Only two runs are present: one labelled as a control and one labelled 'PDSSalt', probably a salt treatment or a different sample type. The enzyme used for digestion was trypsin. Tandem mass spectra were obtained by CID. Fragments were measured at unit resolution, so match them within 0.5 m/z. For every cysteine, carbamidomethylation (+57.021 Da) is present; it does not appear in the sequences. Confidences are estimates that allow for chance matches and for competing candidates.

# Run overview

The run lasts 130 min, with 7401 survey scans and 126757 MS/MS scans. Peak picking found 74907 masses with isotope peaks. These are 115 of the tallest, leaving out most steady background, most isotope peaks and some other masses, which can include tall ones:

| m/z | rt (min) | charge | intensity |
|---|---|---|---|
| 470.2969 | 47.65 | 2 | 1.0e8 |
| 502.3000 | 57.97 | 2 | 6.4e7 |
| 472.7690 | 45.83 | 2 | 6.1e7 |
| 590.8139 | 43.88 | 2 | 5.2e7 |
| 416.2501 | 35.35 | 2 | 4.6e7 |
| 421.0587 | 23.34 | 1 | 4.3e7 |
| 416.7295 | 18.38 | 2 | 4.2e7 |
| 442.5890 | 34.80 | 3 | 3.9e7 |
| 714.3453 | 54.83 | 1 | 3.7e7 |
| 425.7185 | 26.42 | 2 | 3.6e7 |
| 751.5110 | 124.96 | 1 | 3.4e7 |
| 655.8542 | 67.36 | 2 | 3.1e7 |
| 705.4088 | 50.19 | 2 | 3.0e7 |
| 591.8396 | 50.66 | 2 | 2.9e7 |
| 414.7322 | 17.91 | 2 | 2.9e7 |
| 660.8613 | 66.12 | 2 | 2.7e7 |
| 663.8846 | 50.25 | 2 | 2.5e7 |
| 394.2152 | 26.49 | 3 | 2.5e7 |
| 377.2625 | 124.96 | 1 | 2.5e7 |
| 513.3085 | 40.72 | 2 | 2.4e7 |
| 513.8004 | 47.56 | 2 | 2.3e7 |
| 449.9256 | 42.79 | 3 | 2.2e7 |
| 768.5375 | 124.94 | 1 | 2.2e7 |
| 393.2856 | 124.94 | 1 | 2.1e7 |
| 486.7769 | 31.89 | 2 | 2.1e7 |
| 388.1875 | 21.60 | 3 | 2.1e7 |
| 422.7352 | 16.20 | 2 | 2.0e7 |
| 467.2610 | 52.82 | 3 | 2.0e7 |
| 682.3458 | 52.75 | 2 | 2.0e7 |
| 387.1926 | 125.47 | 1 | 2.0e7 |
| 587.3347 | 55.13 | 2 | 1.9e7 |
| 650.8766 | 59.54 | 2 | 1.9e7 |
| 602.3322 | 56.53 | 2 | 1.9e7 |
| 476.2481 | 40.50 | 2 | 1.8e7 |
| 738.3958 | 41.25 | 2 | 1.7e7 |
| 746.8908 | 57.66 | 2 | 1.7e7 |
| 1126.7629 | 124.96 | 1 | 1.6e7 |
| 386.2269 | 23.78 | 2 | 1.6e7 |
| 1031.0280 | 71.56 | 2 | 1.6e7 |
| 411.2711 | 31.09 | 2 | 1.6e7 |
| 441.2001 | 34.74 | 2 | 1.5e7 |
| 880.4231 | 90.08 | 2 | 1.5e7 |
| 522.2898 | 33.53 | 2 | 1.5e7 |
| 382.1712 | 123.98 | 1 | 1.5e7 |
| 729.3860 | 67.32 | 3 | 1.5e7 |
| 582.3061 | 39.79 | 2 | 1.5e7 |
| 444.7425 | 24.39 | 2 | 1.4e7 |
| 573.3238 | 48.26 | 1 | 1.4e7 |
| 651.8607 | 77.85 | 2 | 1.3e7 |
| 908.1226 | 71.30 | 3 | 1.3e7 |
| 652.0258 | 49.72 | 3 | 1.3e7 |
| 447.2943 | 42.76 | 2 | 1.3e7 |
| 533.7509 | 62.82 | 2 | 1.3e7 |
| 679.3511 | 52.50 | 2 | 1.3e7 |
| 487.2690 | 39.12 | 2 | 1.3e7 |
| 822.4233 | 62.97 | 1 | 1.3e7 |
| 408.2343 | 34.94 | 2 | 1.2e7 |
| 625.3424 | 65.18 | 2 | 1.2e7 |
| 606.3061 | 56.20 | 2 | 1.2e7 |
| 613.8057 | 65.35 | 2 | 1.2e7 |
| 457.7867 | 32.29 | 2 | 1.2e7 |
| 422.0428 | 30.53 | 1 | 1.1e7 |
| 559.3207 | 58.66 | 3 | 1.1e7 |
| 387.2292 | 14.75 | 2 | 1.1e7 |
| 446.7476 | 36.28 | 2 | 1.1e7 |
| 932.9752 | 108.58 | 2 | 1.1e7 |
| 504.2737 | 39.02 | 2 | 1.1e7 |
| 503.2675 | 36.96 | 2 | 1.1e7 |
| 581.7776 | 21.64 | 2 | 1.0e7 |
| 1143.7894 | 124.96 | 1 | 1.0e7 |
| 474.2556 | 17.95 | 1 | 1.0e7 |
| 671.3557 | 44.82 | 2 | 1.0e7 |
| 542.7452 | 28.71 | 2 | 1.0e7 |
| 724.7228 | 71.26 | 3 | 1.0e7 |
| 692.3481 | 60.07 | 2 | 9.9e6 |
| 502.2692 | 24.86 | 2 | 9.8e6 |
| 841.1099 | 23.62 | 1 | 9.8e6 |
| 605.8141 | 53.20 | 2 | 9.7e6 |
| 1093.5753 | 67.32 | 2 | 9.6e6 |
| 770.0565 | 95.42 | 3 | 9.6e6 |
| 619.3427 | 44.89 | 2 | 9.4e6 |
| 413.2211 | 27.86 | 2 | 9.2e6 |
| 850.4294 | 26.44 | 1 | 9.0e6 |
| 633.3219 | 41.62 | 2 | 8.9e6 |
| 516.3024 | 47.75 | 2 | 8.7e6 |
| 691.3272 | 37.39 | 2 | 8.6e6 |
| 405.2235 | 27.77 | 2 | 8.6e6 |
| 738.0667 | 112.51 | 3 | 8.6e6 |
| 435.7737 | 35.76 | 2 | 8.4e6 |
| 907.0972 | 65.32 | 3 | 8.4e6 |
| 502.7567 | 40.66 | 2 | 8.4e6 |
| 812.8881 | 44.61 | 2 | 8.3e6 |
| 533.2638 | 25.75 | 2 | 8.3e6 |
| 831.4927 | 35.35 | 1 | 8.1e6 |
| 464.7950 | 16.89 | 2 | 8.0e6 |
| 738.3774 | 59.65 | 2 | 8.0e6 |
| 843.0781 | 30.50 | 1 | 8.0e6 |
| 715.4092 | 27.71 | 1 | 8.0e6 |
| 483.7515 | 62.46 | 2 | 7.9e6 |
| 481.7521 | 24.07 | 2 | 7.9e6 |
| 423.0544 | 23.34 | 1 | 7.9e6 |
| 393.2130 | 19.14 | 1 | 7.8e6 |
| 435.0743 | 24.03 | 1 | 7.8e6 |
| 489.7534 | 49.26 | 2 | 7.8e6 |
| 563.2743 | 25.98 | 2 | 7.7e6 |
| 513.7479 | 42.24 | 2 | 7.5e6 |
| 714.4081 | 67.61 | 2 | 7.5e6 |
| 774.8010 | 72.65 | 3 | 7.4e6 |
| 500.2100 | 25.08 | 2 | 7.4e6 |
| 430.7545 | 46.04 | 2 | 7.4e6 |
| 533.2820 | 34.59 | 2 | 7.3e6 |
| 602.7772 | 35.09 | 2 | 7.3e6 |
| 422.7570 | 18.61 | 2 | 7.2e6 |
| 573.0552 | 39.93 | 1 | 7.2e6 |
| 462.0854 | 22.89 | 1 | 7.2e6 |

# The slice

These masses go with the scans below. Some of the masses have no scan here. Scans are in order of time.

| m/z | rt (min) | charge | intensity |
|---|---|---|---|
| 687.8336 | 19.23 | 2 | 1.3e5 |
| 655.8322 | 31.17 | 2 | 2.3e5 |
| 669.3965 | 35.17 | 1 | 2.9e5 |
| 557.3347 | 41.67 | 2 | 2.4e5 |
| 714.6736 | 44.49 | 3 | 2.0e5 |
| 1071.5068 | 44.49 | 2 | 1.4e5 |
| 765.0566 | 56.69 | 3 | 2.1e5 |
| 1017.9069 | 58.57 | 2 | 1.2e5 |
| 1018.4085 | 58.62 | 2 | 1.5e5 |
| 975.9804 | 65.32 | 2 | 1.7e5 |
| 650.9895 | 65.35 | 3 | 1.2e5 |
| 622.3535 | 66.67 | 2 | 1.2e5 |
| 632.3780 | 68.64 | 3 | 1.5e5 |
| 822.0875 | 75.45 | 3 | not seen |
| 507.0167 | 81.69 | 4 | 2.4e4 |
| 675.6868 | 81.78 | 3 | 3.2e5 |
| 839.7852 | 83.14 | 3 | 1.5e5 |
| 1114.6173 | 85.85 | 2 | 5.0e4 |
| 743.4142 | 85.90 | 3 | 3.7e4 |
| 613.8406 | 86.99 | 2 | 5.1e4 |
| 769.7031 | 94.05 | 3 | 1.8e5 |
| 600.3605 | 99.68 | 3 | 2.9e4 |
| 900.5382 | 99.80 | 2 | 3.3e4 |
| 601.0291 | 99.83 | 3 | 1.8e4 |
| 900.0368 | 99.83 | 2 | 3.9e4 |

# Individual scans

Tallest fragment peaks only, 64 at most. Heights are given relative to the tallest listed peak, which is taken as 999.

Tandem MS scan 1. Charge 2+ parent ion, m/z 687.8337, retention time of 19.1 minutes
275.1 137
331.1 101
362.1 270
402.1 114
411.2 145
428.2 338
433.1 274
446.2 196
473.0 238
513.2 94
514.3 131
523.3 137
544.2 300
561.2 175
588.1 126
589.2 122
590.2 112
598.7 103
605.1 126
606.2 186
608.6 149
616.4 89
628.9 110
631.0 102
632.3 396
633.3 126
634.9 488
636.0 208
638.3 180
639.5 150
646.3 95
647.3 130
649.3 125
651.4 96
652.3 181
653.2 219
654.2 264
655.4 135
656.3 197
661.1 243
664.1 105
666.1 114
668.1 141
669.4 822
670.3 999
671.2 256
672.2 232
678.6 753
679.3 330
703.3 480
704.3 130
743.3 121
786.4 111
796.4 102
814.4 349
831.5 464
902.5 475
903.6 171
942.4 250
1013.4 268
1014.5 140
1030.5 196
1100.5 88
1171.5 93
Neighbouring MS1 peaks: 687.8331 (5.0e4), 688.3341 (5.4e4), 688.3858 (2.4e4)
Explained peaks:
y3 +AGK: 275.1
y4 +S: 362.1
y5 +A: 433.1
y6 +Q: 561.2
y7 +A: 632.3
y8 +A: 703.3
y9 +Q: 831.5
y10 +A: 902.5
y11 +Q: 1030.5
y14(2+) +SDA: 652.3
b5: 473.0
b6 +A: 544.2
b8 +QA: 743.3
b9 +A: 814.4
b10 +Q: 942.4
b11 +A: 1013.4
b12 +S: 1100.5
b13 +A: 1171.5
b7-18: 654.2
b9-18: 796.4
parent-18(2+): 678.6
y7 isotope: 633.3
b7-18 isotope: 655.4
y8 isotope: 704.3
y10 isotope: 903.6
b11 isotope: 1014.5
Interpretation: ASDAQAQAAQASAGK - firm

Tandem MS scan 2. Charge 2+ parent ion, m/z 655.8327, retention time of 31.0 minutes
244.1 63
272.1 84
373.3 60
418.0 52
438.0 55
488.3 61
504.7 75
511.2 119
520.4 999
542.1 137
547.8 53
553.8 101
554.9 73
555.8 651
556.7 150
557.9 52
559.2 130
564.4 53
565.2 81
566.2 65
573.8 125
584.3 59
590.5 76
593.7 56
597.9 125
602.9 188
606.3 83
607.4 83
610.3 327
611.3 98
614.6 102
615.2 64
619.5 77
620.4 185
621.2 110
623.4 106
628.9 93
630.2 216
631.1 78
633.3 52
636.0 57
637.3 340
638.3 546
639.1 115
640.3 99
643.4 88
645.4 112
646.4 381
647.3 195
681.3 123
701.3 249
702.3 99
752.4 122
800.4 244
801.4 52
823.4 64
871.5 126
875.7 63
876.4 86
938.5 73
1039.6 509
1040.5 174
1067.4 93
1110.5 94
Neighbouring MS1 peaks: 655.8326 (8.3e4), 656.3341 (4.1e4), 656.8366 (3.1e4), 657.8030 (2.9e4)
Explained peaks:
y3 +EPK: 373.3
y4 +D: 488.3
y5 +A: 559.2
y6 +A: 630.2
y7 +A: 701.3
y8 +V: 800.4
y9 +A: 871.5
y11 +PA: 1039.6
y11(2+): 520.4
y12 +A: 1110.5
y12(2+): 555.8
y13(2+) +E: 620.4
b3 +AEA: 272.1
b6 +PAA: 511.2
b7 +V: 610.3
b8 +A: 681.3
b9 +A: 752.4
b10 +A: 823.4
b11 +D: 938.5
b12 +E: 1067.4
parent-18(2+): 646.4
b7 isotope: 611.3
y6 isotope: 631.1
y7 isotope: 702.3
y8 isotope: 801.4
y11 isotope: 1040.5
Interpretation: AEAPAAVAAADEPK - firm

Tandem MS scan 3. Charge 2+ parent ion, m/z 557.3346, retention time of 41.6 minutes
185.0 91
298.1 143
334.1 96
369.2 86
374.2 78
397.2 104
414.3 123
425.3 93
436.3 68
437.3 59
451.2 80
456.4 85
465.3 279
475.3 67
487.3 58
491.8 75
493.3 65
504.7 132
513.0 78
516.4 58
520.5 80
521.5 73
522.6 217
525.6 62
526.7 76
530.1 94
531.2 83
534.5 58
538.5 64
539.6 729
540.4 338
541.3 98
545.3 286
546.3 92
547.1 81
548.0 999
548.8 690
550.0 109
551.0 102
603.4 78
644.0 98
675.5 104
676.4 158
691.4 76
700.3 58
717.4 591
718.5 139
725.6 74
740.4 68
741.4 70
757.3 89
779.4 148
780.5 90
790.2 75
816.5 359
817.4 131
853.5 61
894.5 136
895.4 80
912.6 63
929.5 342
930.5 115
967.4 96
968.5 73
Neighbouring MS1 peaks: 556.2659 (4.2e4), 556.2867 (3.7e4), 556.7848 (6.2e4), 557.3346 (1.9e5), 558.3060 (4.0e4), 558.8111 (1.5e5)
Explained peaks:
y3 +LNK: 374.2
y5 +TQ: 603.4
y6 +N: 717.4
y7 +V: 816.5
y8 +L: 929.5
y8(2+): 465.3
b2 +LA: 185.0
b3 +L: 298.1
b4 +V: 397.2
b7 +NTQ: 740.4
b8 +L: 853.5
b9 +N: 967.4
y6-17: 700.3
y8-17: 912.6
y9-18(2+): 491.8
b5-18: 493.3
a4: 369.2
parent-18(2+): 548.0
y6 isotope: 718.5
y7 isotope: 817.4
y8 isotope: 930.5
b9 isotope: 968.5
Interpretation: LALVNTQLNK - firm

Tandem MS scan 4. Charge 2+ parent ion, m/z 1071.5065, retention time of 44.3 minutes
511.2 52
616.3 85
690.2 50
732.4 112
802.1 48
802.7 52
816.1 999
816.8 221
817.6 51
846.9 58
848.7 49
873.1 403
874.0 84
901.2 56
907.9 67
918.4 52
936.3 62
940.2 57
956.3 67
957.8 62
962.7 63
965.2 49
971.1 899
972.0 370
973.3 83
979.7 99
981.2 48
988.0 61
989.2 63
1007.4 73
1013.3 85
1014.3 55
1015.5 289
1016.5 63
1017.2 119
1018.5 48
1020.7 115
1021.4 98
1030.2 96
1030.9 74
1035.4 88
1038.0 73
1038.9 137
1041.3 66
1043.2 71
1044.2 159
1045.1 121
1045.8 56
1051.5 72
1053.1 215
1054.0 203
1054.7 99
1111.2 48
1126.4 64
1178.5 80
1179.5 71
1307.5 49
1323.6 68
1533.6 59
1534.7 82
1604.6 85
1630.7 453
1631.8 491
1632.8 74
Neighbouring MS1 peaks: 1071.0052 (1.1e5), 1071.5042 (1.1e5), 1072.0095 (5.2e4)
Explained peaks:
y6: 732.4
y8 +SV: 918.4
y9 +P: 1015.5
y10 +Y: 1178.5
y11 +E: 1307.5
y13 +PE: 1533.6
y14 +P: 1630.7
y14(2+): 816.1
y15(2+) +N: 873.1
y17(2+) +PV: 971.1
b5: 511.2
b10: 1126.4
y9 isotope: 1016.5
y10 isotope: 1179.5
y14 isotope: 1631.8
Interpretation: EAPVNPPEEYPSVQAEQEK isolated at M+1 - firm

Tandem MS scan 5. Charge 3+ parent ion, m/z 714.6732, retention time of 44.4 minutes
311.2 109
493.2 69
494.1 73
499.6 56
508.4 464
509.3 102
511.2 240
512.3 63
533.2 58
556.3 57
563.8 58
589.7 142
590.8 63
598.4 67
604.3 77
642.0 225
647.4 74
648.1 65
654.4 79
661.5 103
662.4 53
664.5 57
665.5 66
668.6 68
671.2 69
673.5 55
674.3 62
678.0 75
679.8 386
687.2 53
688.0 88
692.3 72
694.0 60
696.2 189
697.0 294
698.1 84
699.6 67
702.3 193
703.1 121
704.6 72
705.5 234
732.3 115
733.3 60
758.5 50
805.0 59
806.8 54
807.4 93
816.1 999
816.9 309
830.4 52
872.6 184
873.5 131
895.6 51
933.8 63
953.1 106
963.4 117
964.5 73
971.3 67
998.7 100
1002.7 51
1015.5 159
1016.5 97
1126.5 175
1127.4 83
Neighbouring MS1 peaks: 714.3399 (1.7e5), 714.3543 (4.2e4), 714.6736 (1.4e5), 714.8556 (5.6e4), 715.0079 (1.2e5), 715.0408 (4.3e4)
Explained peaks:
y4: 533.2
y5 +A: 604.3
y6 +Q: 732.3
y9 +PSV: 1015.5
y9(2+): 508.4
y10(2+) +Y: 589.7
y11(2+) +E: 654.4
y14(2+) +PPE: 816.1
b5: 511.2
b9: 963.4
b10 +Y: 1126.5
b10(2+): 563.8
b15(2+): 805.0
b5-18: 493.2
b13(2+) or b7: 705.5
b5 isotope: 512.3
y6 isotope: 733.3
b9 isotope: 964.5
y9 isotope: 1016.5
b10 isotope: 1127.4
Interpretation: EAPVNPPEEYPSVQAEQEK isolated at M+1 - firm

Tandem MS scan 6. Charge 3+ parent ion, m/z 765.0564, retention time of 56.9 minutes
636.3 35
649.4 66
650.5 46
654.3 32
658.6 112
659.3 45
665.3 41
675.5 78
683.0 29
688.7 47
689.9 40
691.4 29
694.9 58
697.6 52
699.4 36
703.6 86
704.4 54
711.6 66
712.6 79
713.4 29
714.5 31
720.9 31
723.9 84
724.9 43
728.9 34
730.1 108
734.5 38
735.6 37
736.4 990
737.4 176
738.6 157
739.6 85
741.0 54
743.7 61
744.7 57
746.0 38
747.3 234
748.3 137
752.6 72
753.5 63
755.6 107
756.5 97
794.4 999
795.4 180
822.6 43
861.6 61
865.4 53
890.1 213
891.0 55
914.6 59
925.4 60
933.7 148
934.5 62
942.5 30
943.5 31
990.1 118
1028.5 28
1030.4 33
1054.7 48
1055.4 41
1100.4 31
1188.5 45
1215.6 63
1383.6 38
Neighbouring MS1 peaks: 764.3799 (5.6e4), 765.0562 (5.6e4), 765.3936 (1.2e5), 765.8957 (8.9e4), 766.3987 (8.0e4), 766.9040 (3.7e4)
Explained peaks:
y12(2+): 675.5
y17(2+): 890.1
y18(2+) +S: 933.7
y19(2+) +L: 990.1
y20(2+) +E: 1054.7
b10: 943.5
y20(3+) or y13(2+): 703.6
Interpretation: ALELSGSDLGGCNLYVAEAKPK isolated at M+1 - good

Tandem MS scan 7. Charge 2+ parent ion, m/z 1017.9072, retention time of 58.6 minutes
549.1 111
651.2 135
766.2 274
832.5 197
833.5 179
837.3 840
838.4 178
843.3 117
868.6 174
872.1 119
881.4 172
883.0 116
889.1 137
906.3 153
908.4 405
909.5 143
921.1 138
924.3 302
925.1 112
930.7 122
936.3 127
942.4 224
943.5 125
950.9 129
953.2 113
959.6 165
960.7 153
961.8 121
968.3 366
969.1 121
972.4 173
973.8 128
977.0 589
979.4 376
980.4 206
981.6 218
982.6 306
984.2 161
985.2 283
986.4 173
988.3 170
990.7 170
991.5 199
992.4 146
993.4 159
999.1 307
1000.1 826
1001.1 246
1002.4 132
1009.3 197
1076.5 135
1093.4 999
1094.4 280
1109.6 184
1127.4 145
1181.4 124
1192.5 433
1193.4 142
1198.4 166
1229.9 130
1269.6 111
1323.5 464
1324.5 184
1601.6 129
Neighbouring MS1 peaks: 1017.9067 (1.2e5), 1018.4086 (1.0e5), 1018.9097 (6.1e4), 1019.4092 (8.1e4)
Explained peaks:
y5: 651.2
y6 +D: 766.2
y7 +A: 837.3
y8 +A: 908.4
y9 +A: 979.4
y10 +N: 1093.4
y11 +V: 1192.5
y12 +M: 1323.5
y14 +DY: 1601.6
y15(2+) +C: 881.4
b5: 549.1
b7 +YM: 843.3
b8 +V: 942.4
b10 +NA: 1127.4
b11 +A: 1198.4
b12 +A: 1269.6
b8-18: 924.3
b11-17: 1181.4
y7 isotope: 838.4
y8 isotope: 909.5
b8-18 isotope: 925.1
b8 isotope: 943.5
y9 isotope: 980.4
y10 isotope: 1094.4
y11 isotope: 1193.4
y12 isotope: 1324.5
Interpretation: SSVCDYMVNAAADDEEMK - firm

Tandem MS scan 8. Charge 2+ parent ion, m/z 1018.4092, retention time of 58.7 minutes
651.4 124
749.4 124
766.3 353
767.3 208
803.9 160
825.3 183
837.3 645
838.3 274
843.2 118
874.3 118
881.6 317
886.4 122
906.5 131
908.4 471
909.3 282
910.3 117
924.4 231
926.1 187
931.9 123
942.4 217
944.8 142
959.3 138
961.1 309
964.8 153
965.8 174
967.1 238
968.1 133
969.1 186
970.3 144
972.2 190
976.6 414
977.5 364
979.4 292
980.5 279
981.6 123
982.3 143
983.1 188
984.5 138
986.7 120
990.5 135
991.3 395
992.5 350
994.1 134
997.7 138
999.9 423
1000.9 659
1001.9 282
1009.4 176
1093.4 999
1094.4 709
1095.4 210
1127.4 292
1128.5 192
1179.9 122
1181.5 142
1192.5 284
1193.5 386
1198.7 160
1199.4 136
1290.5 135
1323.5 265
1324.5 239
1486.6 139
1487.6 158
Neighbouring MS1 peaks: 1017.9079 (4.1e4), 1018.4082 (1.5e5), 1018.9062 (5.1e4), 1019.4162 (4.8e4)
Explained peaks:
y6: 766.3
y7 +A: 837.3
y8 +A: 908.4
y9 +A: 979.4
y10 +N: 1093.4
y11 +V: 1192.5
y12 +M: 1323.5
y13 +Y: 1486.6
y15(2+) +CD: 881.6
b7: 843.2
b8 +V: 942.4
b10 +NA: 1127.4
b7-18: 825.3
b8-18: 924.4
b11-17: 1181.5
y6 isotope: 767.3
y7 isotope: 838.3
y8 isotope: 909.3
y10 isotope: 1094.4
b10 isotope: 1128.5
y12 isotope: 1324.5
y13 isotope: 1487.6
Interpretation: SSVCDYMVNAAADDEEMK isolated at M+1 - firm

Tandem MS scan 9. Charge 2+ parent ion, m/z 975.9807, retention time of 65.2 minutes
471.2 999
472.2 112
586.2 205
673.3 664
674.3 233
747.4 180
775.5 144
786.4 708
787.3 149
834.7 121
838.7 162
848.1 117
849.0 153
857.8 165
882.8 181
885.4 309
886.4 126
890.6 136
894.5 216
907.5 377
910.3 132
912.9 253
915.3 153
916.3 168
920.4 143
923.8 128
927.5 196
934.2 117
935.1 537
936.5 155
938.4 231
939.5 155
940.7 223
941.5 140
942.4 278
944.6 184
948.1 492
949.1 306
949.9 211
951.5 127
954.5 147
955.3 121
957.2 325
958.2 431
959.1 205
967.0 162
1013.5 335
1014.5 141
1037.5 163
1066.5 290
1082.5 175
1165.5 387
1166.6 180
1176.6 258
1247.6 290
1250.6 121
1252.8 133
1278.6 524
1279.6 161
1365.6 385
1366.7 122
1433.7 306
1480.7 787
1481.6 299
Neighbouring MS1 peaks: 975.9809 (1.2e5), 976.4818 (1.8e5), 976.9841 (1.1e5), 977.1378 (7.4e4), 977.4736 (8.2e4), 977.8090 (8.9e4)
Explained peaks:
y4: 471.2
y5 +D: 586.2
y6 +S: 673.3
y7 +L: 786.4
y8 +V: 885.4
y9 +Q: 1013.5
y10 +Y: 1176.6
y11 +A: 1247.6
y13 +GE: 1433.7
y15(2+) +EL: 838.7
b8: 938.4
b9 +Q: 1066.5
b10 +V: 1165.5
b11 +L: 1278.6
b12 +S: 1365.6
b13 +D: 1480.7
b8-18: 920.4
a7: 747.4
a11: 1250.6
parent-18(2+): 967.0
y4 isotope: 472.2
y6 isotope: 674.3
y7 isotope: 787.3
y8 isotope: 886.4
b8 isotope: 939.5
y9 isotope: 1014.5
b10 isotope: 1166.6
b11 isotope: 1279.6
b12 isotope: 1366.7
b13 isotope: 1481.6
Interpretation: FQELGEAYQVLSDPAQR - firm

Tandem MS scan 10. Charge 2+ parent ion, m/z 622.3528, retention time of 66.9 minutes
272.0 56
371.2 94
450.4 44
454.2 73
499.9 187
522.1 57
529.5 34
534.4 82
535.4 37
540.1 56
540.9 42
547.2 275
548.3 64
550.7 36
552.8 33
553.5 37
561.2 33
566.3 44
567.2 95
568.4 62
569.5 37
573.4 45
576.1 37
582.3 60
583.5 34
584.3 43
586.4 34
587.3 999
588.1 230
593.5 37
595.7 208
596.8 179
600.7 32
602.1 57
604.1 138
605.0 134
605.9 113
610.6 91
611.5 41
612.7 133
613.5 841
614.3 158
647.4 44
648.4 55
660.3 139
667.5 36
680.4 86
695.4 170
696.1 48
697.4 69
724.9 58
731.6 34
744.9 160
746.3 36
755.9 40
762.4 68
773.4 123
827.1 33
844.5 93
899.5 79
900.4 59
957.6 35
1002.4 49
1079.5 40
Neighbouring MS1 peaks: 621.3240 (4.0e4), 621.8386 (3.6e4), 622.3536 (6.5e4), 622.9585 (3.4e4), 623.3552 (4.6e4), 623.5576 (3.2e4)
Explained peaks:
y5: 547.2
y6 +L: 660.3
y7 +L: 773.4
y8 +A: 844.5
y9 +L: 957.6
b6: 584.3
b7 +L: 697.4
b5-17: 454.2
b6-18: 566.3
b6-17: 567.2
b7-17: 680.4
parent-18(2+): 613.5
y5 isotope: 548.3
Interpretation: QSALALLGDISR - good

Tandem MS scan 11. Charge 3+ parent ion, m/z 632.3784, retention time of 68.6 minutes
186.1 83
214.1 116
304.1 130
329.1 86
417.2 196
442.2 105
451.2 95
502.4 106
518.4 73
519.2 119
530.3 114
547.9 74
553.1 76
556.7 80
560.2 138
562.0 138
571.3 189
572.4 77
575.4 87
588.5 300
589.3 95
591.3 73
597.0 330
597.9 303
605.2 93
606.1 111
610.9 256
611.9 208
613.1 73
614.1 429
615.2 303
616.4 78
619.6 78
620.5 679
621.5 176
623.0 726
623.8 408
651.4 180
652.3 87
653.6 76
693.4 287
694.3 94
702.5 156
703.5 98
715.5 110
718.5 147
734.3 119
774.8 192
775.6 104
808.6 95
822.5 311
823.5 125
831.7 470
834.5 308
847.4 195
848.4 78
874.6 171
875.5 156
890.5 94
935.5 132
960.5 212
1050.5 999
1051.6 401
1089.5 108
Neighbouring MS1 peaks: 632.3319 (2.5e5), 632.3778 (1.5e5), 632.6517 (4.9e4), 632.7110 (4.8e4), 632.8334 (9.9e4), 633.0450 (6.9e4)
Explained peaks:
y6: 702.5
y8 +TA: 874.6
y12(2+): 623.0
b2 +KG: 186.1
b7: 651.4
b12(2+): 562.0
b15(2+) +ALE: 718.5
b16(2+) +L: 774.8
b17(2+) +I: 831.7
y4-18: 442.2
y5-18: 571.3
b11-18(2+): 502.4
b13-18(2+): 588.5
b17-18(2+): 822.5
b7 isotope: 652.3
Interpretation: KGAIPALPTTATALELISK - firm

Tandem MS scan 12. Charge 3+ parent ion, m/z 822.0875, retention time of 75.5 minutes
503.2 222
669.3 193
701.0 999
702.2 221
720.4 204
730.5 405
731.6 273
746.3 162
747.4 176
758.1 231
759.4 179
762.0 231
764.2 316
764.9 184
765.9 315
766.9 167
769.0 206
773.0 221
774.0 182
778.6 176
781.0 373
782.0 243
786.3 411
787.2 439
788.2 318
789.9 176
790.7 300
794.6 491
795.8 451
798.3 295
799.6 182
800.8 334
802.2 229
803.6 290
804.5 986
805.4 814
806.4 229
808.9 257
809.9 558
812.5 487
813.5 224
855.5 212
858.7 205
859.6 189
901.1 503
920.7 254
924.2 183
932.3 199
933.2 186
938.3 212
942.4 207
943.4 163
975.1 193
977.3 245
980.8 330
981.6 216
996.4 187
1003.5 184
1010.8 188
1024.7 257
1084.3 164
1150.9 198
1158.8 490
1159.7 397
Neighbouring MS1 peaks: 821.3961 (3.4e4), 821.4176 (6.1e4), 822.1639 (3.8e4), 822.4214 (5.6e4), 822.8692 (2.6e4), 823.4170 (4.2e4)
Explained peaks:
y5: 503.2
y7 +MI: 747.4
y8 +G: 804.5
y9 +Q: 932.3
y10 +A: 1003.5
y16(2+): 809.9
b15(2+): 730.5
b16(2+) +A: 765.9
b18(2+) +QG: 858.7
b19(2+) +M: 924.2
b20(2+) +I: 980.8
b24(2+): 1158.8
b7-18: 669.3
Interpretation: TNDLAGDGTTTSVILAQGMIAEGVK isolated at M+2 - good

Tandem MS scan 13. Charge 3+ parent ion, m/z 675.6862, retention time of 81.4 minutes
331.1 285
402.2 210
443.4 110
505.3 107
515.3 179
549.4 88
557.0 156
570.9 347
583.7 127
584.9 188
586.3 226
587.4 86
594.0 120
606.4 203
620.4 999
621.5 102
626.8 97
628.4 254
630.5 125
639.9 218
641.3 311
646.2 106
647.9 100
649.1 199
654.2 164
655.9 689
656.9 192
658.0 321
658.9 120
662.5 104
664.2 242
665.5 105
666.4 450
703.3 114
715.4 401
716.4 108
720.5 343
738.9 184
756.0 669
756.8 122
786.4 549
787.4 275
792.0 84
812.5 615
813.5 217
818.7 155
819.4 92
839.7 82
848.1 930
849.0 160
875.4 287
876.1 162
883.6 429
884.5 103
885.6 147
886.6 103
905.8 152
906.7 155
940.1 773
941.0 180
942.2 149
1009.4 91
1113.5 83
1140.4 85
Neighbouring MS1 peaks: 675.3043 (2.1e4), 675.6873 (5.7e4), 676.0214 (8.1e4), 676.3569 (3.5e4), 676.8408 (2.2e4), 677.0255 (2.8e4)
Explained peaks:
y3 +ALK: 331.1
y4 +A: 402.2
y5 +I: 515.3
y6 +A: 586.3
y7 +E: 715.4
y8 +A: 786.4
y9 +V: 885.6
y9(2+): 443.4
b10: 1009.4
b10(2+): 505.3
b11 +M: 1140.4
b11(2+): 570.9
b12(2+) +V: 620.4
b13(2+) +A: 655.9
b14(2+) +E: 720.5
b15(2+) +A: 756.0
b16(2+) +I: 812.5
b17(2+) +A: 848.1
b18(2+) +A: 883.6
b19(2+) +L: 940.1
y6 isotope: 587.4
y7 isotope: 716.4
y8 isotope: 787.4
y9 isotope: 886.6
Interpretation: AAPAHPTYAEMVAEAIAALK - firm

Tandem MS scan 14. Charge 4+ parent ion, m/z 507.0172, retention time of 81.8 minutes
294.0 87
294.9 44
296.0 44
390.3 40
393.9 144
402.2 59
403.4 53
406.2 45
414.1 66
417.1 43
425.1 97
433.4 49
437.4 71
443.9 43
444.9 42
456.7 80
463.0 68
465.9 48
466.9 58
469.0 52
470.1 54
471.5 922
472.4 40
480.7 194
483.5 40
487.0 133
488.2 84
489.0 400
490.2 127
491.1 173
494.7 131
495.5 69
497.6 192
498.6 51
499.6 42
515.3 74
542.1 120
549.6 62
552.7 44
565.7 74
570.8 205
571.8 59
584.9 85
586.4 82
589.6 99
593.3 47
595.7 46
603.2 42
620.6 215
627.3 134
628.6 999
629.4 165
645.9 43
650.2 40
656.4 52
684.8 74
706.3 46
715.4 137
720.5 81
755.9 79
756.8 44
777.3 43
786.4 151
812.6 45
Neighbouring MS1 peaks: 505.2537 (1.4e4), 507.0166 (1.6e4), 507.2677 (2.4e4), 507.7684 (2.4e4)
The same neutral mass as scan 13, in a different charge state and at about the same time. Recurring here: scan 13's b11(2+), b12(2+), b14(2+), y4, y5, y6, y7 and y8.
Explained peaks:
y4: 402.2
y5 +I: 515.3
y6 +A: 586.4
y7 +E: 715.4
y8 +A: 786.4
y8(2+): 393.9
y18(3+): 628.6
b11(2+): 570.8
b12(2+) +V: 620.6
b14(2+) +AE: 720.5
Interpretation: AAPAHPTYAEMVAEAIAALK - good

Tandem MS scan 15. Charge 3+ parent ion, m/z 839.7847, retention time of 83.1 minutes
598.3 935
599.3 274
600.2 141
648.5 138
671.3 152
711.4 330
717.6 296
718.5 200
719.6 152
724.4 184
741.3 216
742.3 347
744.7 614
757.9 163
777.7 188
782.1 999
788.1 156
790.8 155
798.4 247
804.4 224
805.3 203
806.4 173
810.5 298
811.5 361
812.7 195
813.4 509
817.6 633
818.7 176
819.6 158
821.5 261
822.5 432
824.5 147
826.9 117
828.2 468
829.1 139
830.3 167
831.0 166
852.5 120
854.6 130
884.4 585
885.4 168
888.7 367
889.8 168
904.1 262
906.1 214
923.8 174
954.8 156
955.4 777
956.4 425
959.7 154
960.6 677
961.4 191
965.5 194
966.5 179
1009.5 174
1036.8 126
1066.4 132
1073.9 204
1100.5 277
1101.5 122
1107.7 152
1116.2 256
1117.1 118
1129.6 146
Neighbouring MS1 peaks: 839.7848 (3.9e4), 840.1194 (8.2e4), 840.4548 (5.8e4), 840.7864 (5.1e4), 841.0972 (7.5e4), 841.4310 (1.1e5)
Explained peaks:
y5: 598.3
y6 +I: 711.4
y7 +V: 810.5
y9 +QA: 1009.5
y15(2+): 782.1
y16(2+) +A: 817.6
y18(2+) +AA: 888.7
y20(2+) +AA: 959.7
b8: 671.3
b9 +A: 742.3
b10 +A: 813.4
b11 +A: 884.4
b12 +A: 955.4
b20(2+): 854.6
b21(2+) +V: 904.1
b22(2+) +I: 960.6
y5 isotope: 599.3
b11 isotope: 885.4
b12 isotope: 956.4
Interpretation: (+42.01)-ADSAAAAAAAAAQPATVGQAVIPLVNR - firm

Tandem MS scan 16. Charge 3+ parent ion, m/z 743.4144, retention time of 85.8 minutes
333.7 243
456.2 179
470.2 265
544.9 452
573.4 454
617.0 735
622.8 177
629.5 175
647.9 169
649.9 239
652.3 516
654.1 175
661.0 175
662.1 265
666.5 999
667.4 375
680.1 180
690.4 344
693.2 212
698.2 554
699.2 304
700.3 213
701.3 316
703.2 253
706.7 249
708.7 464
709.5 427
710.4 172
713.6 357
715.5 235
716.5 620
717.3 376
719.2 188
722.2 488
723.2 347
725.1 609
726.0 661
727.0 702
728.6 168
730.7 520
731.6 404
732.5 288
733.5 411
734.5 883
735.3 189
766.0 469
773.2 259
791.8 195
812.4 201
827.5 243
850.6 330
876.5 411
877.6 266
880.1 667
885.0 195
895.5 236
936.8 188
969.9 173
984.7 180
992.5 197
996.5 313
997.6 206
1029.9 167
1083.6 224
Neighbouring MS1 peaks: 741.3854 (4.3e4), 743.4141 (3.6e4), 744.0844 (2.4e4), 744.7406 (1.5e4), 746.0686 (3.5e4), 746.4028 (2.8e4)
Explained peaks:
y4: 456.2
y6 +PL: 666.5
y6(2+): 333.7
y8 +PL: 876.5
y11(2+) +GPD: 573.4
y12(2+) +S: 617.0
y13(2+) +A: 652.3
y15(2+) +NL: 766.0
y17(2+) +DL: 880.1
y18(2+) +I: 936.8
y20(2+) +DA: 1029.9
b5: 470.2
b7 +DL: 698.2
b8 +N: 812.4
b10 +LA: 996.5
b11 +S: 1083.6
b15-18(2+): 716.5
y6 isotope: 667.4
b7 isotope: 699.2
y8 isotope: 877.6
b10 isotope: 997.6
Interpretation: AVDAIDLNLASGPDPLPLPALR - firm

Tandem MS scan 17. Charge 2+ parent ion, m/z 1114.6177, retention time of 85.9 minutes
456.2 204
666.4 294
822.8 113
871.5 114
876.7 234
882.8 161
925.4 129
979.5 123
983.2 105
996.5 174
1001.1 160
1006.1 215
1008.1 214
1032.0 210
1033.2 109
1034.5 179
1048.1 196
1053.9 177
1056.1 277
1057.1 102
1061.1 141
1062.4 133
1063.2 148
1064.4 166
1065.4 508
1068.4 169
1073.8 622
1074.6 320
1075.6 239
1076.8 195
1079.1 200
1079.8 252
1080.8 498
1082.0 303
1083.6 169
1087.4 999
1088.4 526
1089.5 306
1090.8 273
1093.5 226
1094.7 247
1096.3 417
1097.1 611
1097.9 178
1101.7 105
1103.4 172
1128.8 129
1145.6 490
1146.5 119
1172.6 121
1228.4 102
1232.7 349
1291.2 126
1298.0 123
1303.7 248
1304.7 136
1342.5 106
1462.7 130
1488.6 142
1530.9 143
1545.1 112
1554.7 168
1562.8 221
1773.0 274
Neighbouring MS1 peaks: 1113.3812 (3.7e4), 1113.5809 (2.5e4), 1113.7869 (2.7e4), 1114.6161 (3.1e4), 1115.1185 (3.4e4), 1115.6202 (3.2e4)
Same neutral mass as scan 16, in a different charge state and at about the same time. Recurring here: that scan's b10, b11, y4, y6 and y8.
Explained peaks:
y4: 456.2
y6 +PL: 666.4
y8 +PL: 876.7
y11 +GPD: 1145.6
y12 +S: 1232.7
y13 +A: 1303.7
y15 +NL: 1530.9
y21(2+): 1079.1
b9: 925.4
b10 +A: 996.5
b11 +S: 1083.6
b16: 1562.8
b18 +PL: 1773.0
b10-17: 979.5
y11 isotope: 1146.5
y13 isotope: 1304.7
Interpretation: AVDAIDLNLASGPDPLPLPALR - good

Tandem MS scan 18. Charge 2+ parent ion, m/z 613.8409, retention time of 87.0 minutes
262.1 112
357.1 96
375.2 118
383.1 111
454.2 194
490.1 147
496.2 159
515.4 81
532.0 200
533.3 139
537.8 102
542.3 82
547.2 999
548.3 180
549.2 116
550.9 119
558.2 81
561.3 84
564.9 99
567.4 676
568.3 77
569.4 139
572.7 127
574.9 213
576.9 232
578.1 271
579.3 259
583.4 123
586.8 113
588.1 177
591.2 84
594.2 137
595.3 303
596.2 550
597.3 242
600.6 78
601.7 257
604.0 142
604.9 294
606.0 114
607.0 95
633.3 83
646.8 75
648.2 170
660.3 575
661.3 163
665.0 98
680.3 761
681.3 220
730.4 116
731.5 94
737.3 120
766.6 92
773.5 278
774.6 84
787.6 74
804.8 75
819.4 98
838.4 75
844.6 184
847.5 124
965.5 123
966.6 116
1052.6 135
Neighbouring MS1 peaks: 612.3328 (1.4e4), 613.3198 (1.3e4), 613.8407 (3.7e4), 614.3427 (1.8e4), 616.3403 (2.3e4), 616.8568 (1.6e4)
Compared with scan 10, this peptide measures about 17.02 Da lighter. Shared peaks include scan 10's y5, y6, y7 and y8. Moved by the same mass: scan 10's b6 to 567.4, b7 to 680.3.
Explained peaks:
y2 +SR: 262.1
y3 +I: 375.2
y4 +D: 490.1
y5 +G: 547.2
y6 +L: 660.3
y7 +L: 773.5
y8 +A: 844.6
b4: 383.1
b5 +A: 454.2
b6 +L: 567.4
b7 +L: 680.3
b8 +G: 737.3
b10 +DI: 965.5
b11 +S: 1052.6
parent-18(2+): 604.9
y5 isotope: 548.3
b6 isotope: 568.3
y6 isotope: 661.3
b7 isotope: 681.3
y7 isotope: 774.6
Interpretation: (-17.03)-QSALALLGDISR - firm

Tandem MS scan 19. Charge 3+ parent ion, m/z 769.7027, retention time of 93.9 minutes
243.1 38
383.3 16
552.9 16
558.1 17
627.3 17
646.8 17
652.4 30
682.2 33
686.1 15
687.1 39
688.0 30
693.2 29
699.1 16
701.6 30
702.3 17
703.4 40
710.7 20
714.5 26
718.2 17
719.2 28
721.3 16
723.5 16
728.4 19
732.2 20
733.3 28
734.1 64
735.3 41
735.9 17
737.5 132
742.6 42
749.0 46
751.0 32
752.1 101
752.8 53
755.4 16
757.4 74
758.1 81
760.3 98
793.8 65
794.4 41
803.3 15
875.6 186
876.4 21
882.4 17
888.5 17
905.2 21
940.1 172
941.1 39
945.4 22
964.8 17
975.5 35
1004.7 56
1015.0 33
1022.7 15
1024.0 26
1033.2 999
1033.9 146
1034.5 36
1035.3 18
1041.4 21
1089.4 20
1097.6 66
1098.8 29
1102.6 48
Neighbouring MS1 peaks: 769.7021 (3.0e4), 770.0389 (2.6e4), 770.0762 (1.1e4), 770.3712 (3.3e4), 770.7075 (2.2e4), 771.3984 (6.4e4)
Explained peaks:
y6: 682.2
y11(2+): 652.4
y13(2+) +AV: 737.5
y15(2+) +YL: 875.6
y16(2+) +E: 940.1
y18(2+) +GE: 1033.2
y19(2+) +E: 1097.6
b2 +LE: 243.1
b6-18: 703.4
Interpretation: LEGEEYLAVVDEFMEAVHAR - firm

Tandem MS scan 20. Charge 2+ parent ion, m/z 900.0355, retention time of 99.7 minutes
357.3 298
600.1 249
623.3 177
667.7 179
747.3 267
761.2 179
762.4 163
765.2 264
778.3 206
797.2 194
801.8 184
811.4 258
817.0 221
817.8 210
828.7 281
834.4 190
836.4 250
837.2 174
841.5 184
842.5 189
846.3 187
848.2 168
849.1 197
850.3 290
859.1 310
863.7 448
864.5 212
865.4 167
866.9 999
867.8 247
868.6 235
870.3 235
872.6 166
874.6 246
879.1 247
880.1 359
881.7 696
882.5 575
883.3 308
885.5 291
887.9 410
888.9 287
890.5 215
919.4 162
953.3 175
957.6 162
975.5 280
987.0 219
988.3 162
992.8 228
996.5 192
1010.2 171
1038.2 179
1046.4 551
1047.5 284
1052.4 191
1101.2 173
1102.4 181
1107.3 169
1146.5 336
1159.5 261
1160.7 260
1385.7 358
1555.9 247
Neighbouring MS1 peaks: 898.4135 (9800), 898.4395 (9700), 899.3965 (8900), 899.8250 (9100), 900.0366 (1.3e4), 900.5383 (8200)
Explained peaks:
y6: 600.1
y7 +F: 747.3
y8 +V: 846.3
y9 +E: 975.5
y10 +A: 1046.4
y11 +L: 1159.5
y13 +LL: 1385.7
b9: 953.3
b15: 1555.9
b6-17: 623.3
y10 isotope: 1047.5
Interpretation: LQTALLLAEVFVSGLPK - firm

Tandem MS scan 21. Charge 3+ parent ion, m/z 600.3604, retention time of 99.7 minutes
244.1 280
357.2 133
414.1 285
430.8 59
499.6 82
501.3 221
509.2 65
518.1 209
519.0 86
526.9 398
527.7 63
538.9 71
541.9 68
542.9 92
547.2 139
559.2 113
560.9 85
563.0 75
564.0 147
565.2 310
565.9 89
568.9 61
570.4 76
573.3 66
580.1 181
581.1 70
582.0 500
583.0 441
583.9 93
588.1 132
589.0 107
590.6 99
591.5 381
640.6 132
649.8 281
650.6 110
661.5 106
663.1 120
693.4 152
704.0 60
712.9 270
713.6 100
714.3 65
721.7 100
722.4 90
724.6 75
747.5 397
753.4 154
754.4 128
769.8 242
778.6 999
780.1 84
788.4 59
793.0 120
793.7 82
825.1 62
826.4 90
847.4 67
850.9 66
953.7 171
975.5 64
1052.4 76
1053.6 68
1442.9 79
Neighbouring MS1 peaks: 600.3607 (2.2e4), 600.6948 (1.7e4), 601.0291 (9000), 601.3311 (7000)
Same neutral mass as scan 20, in a different charge state and at about the same time. Shared peaks include that scan's b9, y7 and y9.
Explained peaks:
y2 +PK: 244.1
y3 +L: 357.2
y5 +SG: 501.3
y7 +FV: 747.5
y9 +EV: 975.5
y11(2+) +LA: 580.1
b7: 753.4
b9 +AE: 953.7
b10 +V: 1052.4
b10(2+): 526.9
b12(2+) +FV: 649.8
b14 +SG: 1442.9
b14(2+): 721.7
b15(2+) +L: 778.6
b5-18: 509.2
b11-18(2+): 591.5
b14-18(2+): 712.9
y4 or b4: 414.1
y13(2+) or b13(2+): 693.4
Interpretation: LQTALLLAEVFVSGLPK - firm

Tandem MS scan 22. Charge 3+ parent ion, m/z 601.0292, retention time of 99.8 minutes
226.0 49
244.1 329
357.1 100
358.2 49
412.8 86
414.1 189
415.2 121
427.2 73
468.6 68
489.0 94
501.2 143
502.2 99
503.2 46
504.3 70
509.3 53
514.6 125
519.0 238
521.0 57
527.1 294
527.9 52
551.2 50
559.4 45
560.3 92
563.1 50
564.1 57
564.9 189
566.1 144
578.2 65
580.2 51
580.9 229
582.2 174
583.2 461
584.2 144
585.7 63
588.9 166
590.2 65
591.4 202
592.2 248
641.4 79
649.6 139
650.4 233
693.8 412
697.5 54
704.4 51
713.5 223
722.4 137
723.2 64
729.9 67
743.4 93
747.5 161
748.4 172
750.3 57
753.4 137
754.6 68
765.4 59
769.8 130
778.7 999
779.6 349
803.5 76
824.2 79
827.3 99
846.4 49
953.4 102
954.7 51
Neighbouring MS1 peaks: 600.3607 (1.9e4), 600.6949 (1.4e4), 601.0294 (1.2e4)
Explained peaks:
y2 +PK: 244.1
y3 +L: 357.1
y5 +SG: 501.2
y7 +FV: 747.5
y8 +V: 846.4
y11(2+) +LAE: 580.2
b7: 753.4
b8(2+) +A: 412.8
b9 +E: 953.4
b14(2+): 722.4
b15(2+) +L: 778.7
y6-17: 583.2
b5-18: 509.3
b11-18(2+): 591.4
y4 or b4: 414.1
b5 or b10(2+): 527.1
y13(2+) or b13(2+): 693.8
y6-17 isotope: 584.2
Interpretation: LQTALLLAEVFVSGLPK isolated at M+2 - firm

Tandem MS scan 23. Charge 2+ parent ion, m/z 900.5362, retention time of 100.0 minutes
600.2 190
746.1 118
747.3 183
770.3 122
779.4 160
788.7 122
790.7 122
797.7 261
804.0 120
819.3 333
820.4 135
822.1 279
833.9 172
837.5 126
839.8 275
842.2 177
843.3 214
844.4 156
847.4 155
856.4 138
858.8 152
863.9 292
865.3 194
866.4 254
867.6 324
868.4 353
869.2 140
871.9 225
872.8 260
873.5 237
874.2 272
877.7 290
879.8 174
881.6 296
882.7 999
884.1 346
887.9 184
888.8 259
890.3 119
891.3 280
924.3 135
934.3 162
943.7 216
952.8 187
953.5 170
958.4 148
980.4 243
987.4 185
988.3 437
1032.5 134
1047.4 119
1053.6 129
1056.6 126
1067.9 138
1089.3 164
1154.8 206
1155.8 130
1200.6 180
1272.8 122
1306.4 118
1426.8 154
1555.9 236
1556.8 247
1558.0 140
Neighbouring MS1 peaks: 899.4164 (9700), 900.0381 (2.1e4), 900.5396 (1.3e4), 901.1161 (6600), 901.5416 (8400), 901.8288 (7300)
Explained peaks:
y6: 600.2
y7 +F: 747.3
y12: 1272.8
b9: 953.5
b15: 1555.9
parent-18(2+): 891.3
b15 isotope: 1556.8
Interpretation: LQTALLLAEVFVSGLPK isolated at M+1 - speculative

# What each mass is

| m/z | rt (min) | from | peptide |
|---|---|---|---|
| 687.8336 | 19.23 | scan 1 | ASDAQAQAAQASAGK |
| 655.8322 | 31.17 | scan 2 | AEAPAAVAAADEPK |
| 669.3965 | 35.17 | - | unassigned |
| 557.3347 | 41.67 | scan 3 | LALVNTQLNK |
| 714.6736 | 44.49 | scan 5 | EAPVNPPEEYPSVQAEQEK isolated at M+1 |
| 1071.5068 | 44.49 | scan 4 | EAPVNPPEEYPSVQAEQEK isolated at M+1 |
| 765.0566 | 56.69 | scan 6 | ALELSGSDLGGCNLYVAEAKPK isolated at M+1 |
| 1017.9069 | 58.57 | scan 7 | SSVCDYMVNAAADDEEMK |
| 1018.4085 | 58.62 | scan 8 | SSVCDYMVNAAADDEEMK isolated at M+1 |
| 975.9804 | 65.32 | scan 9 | FQELGEAYQVLSDPAQR |
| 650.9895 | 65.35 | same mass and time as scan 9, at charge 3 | FQELGEAYQVLSDPAQR |
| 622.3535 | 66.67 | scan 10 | QSALALLGDISR |
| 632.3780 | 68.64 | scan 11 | KGAIPALPTTATALELISK |
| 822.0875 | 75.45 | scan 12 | TNDLAGDGTTTSVILAQGMIAEGVK isolated at M+2 |
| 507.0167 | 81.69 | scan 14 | AAPAHPTYAEMVAEAIAALK |
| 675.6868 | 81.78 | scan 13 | AAPAHPTYAEMVAEAIAALK |
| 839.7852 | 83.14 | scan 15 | (+42.01)-ADSAAAAAAAAAQPATVGQAVIPLVNR |
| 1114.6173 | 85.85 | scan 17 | AVDAIDLNLASGPDPLPLPALR |
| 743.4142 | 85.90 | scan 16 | AVDAIDLNLASGPDPLPLPALR |
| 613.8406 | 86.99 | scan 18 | (-17.03)-QSALALLGDISR |
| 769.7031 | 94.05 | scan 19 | LEGEEYLAVVDEFMEAVHAR |
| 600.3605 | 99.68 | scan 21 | LQTALLLAEVFVSGLPK |
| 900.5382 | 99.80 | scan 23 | LQTALLLAEVFVSGLPK isolated at M+1 (only a guess) |
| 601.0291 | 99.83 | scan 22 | LQTALLLAEVFVSGLPK isolated at M+2 |
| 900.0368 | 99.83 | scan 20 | LQTALLLAEVFVSGLPK |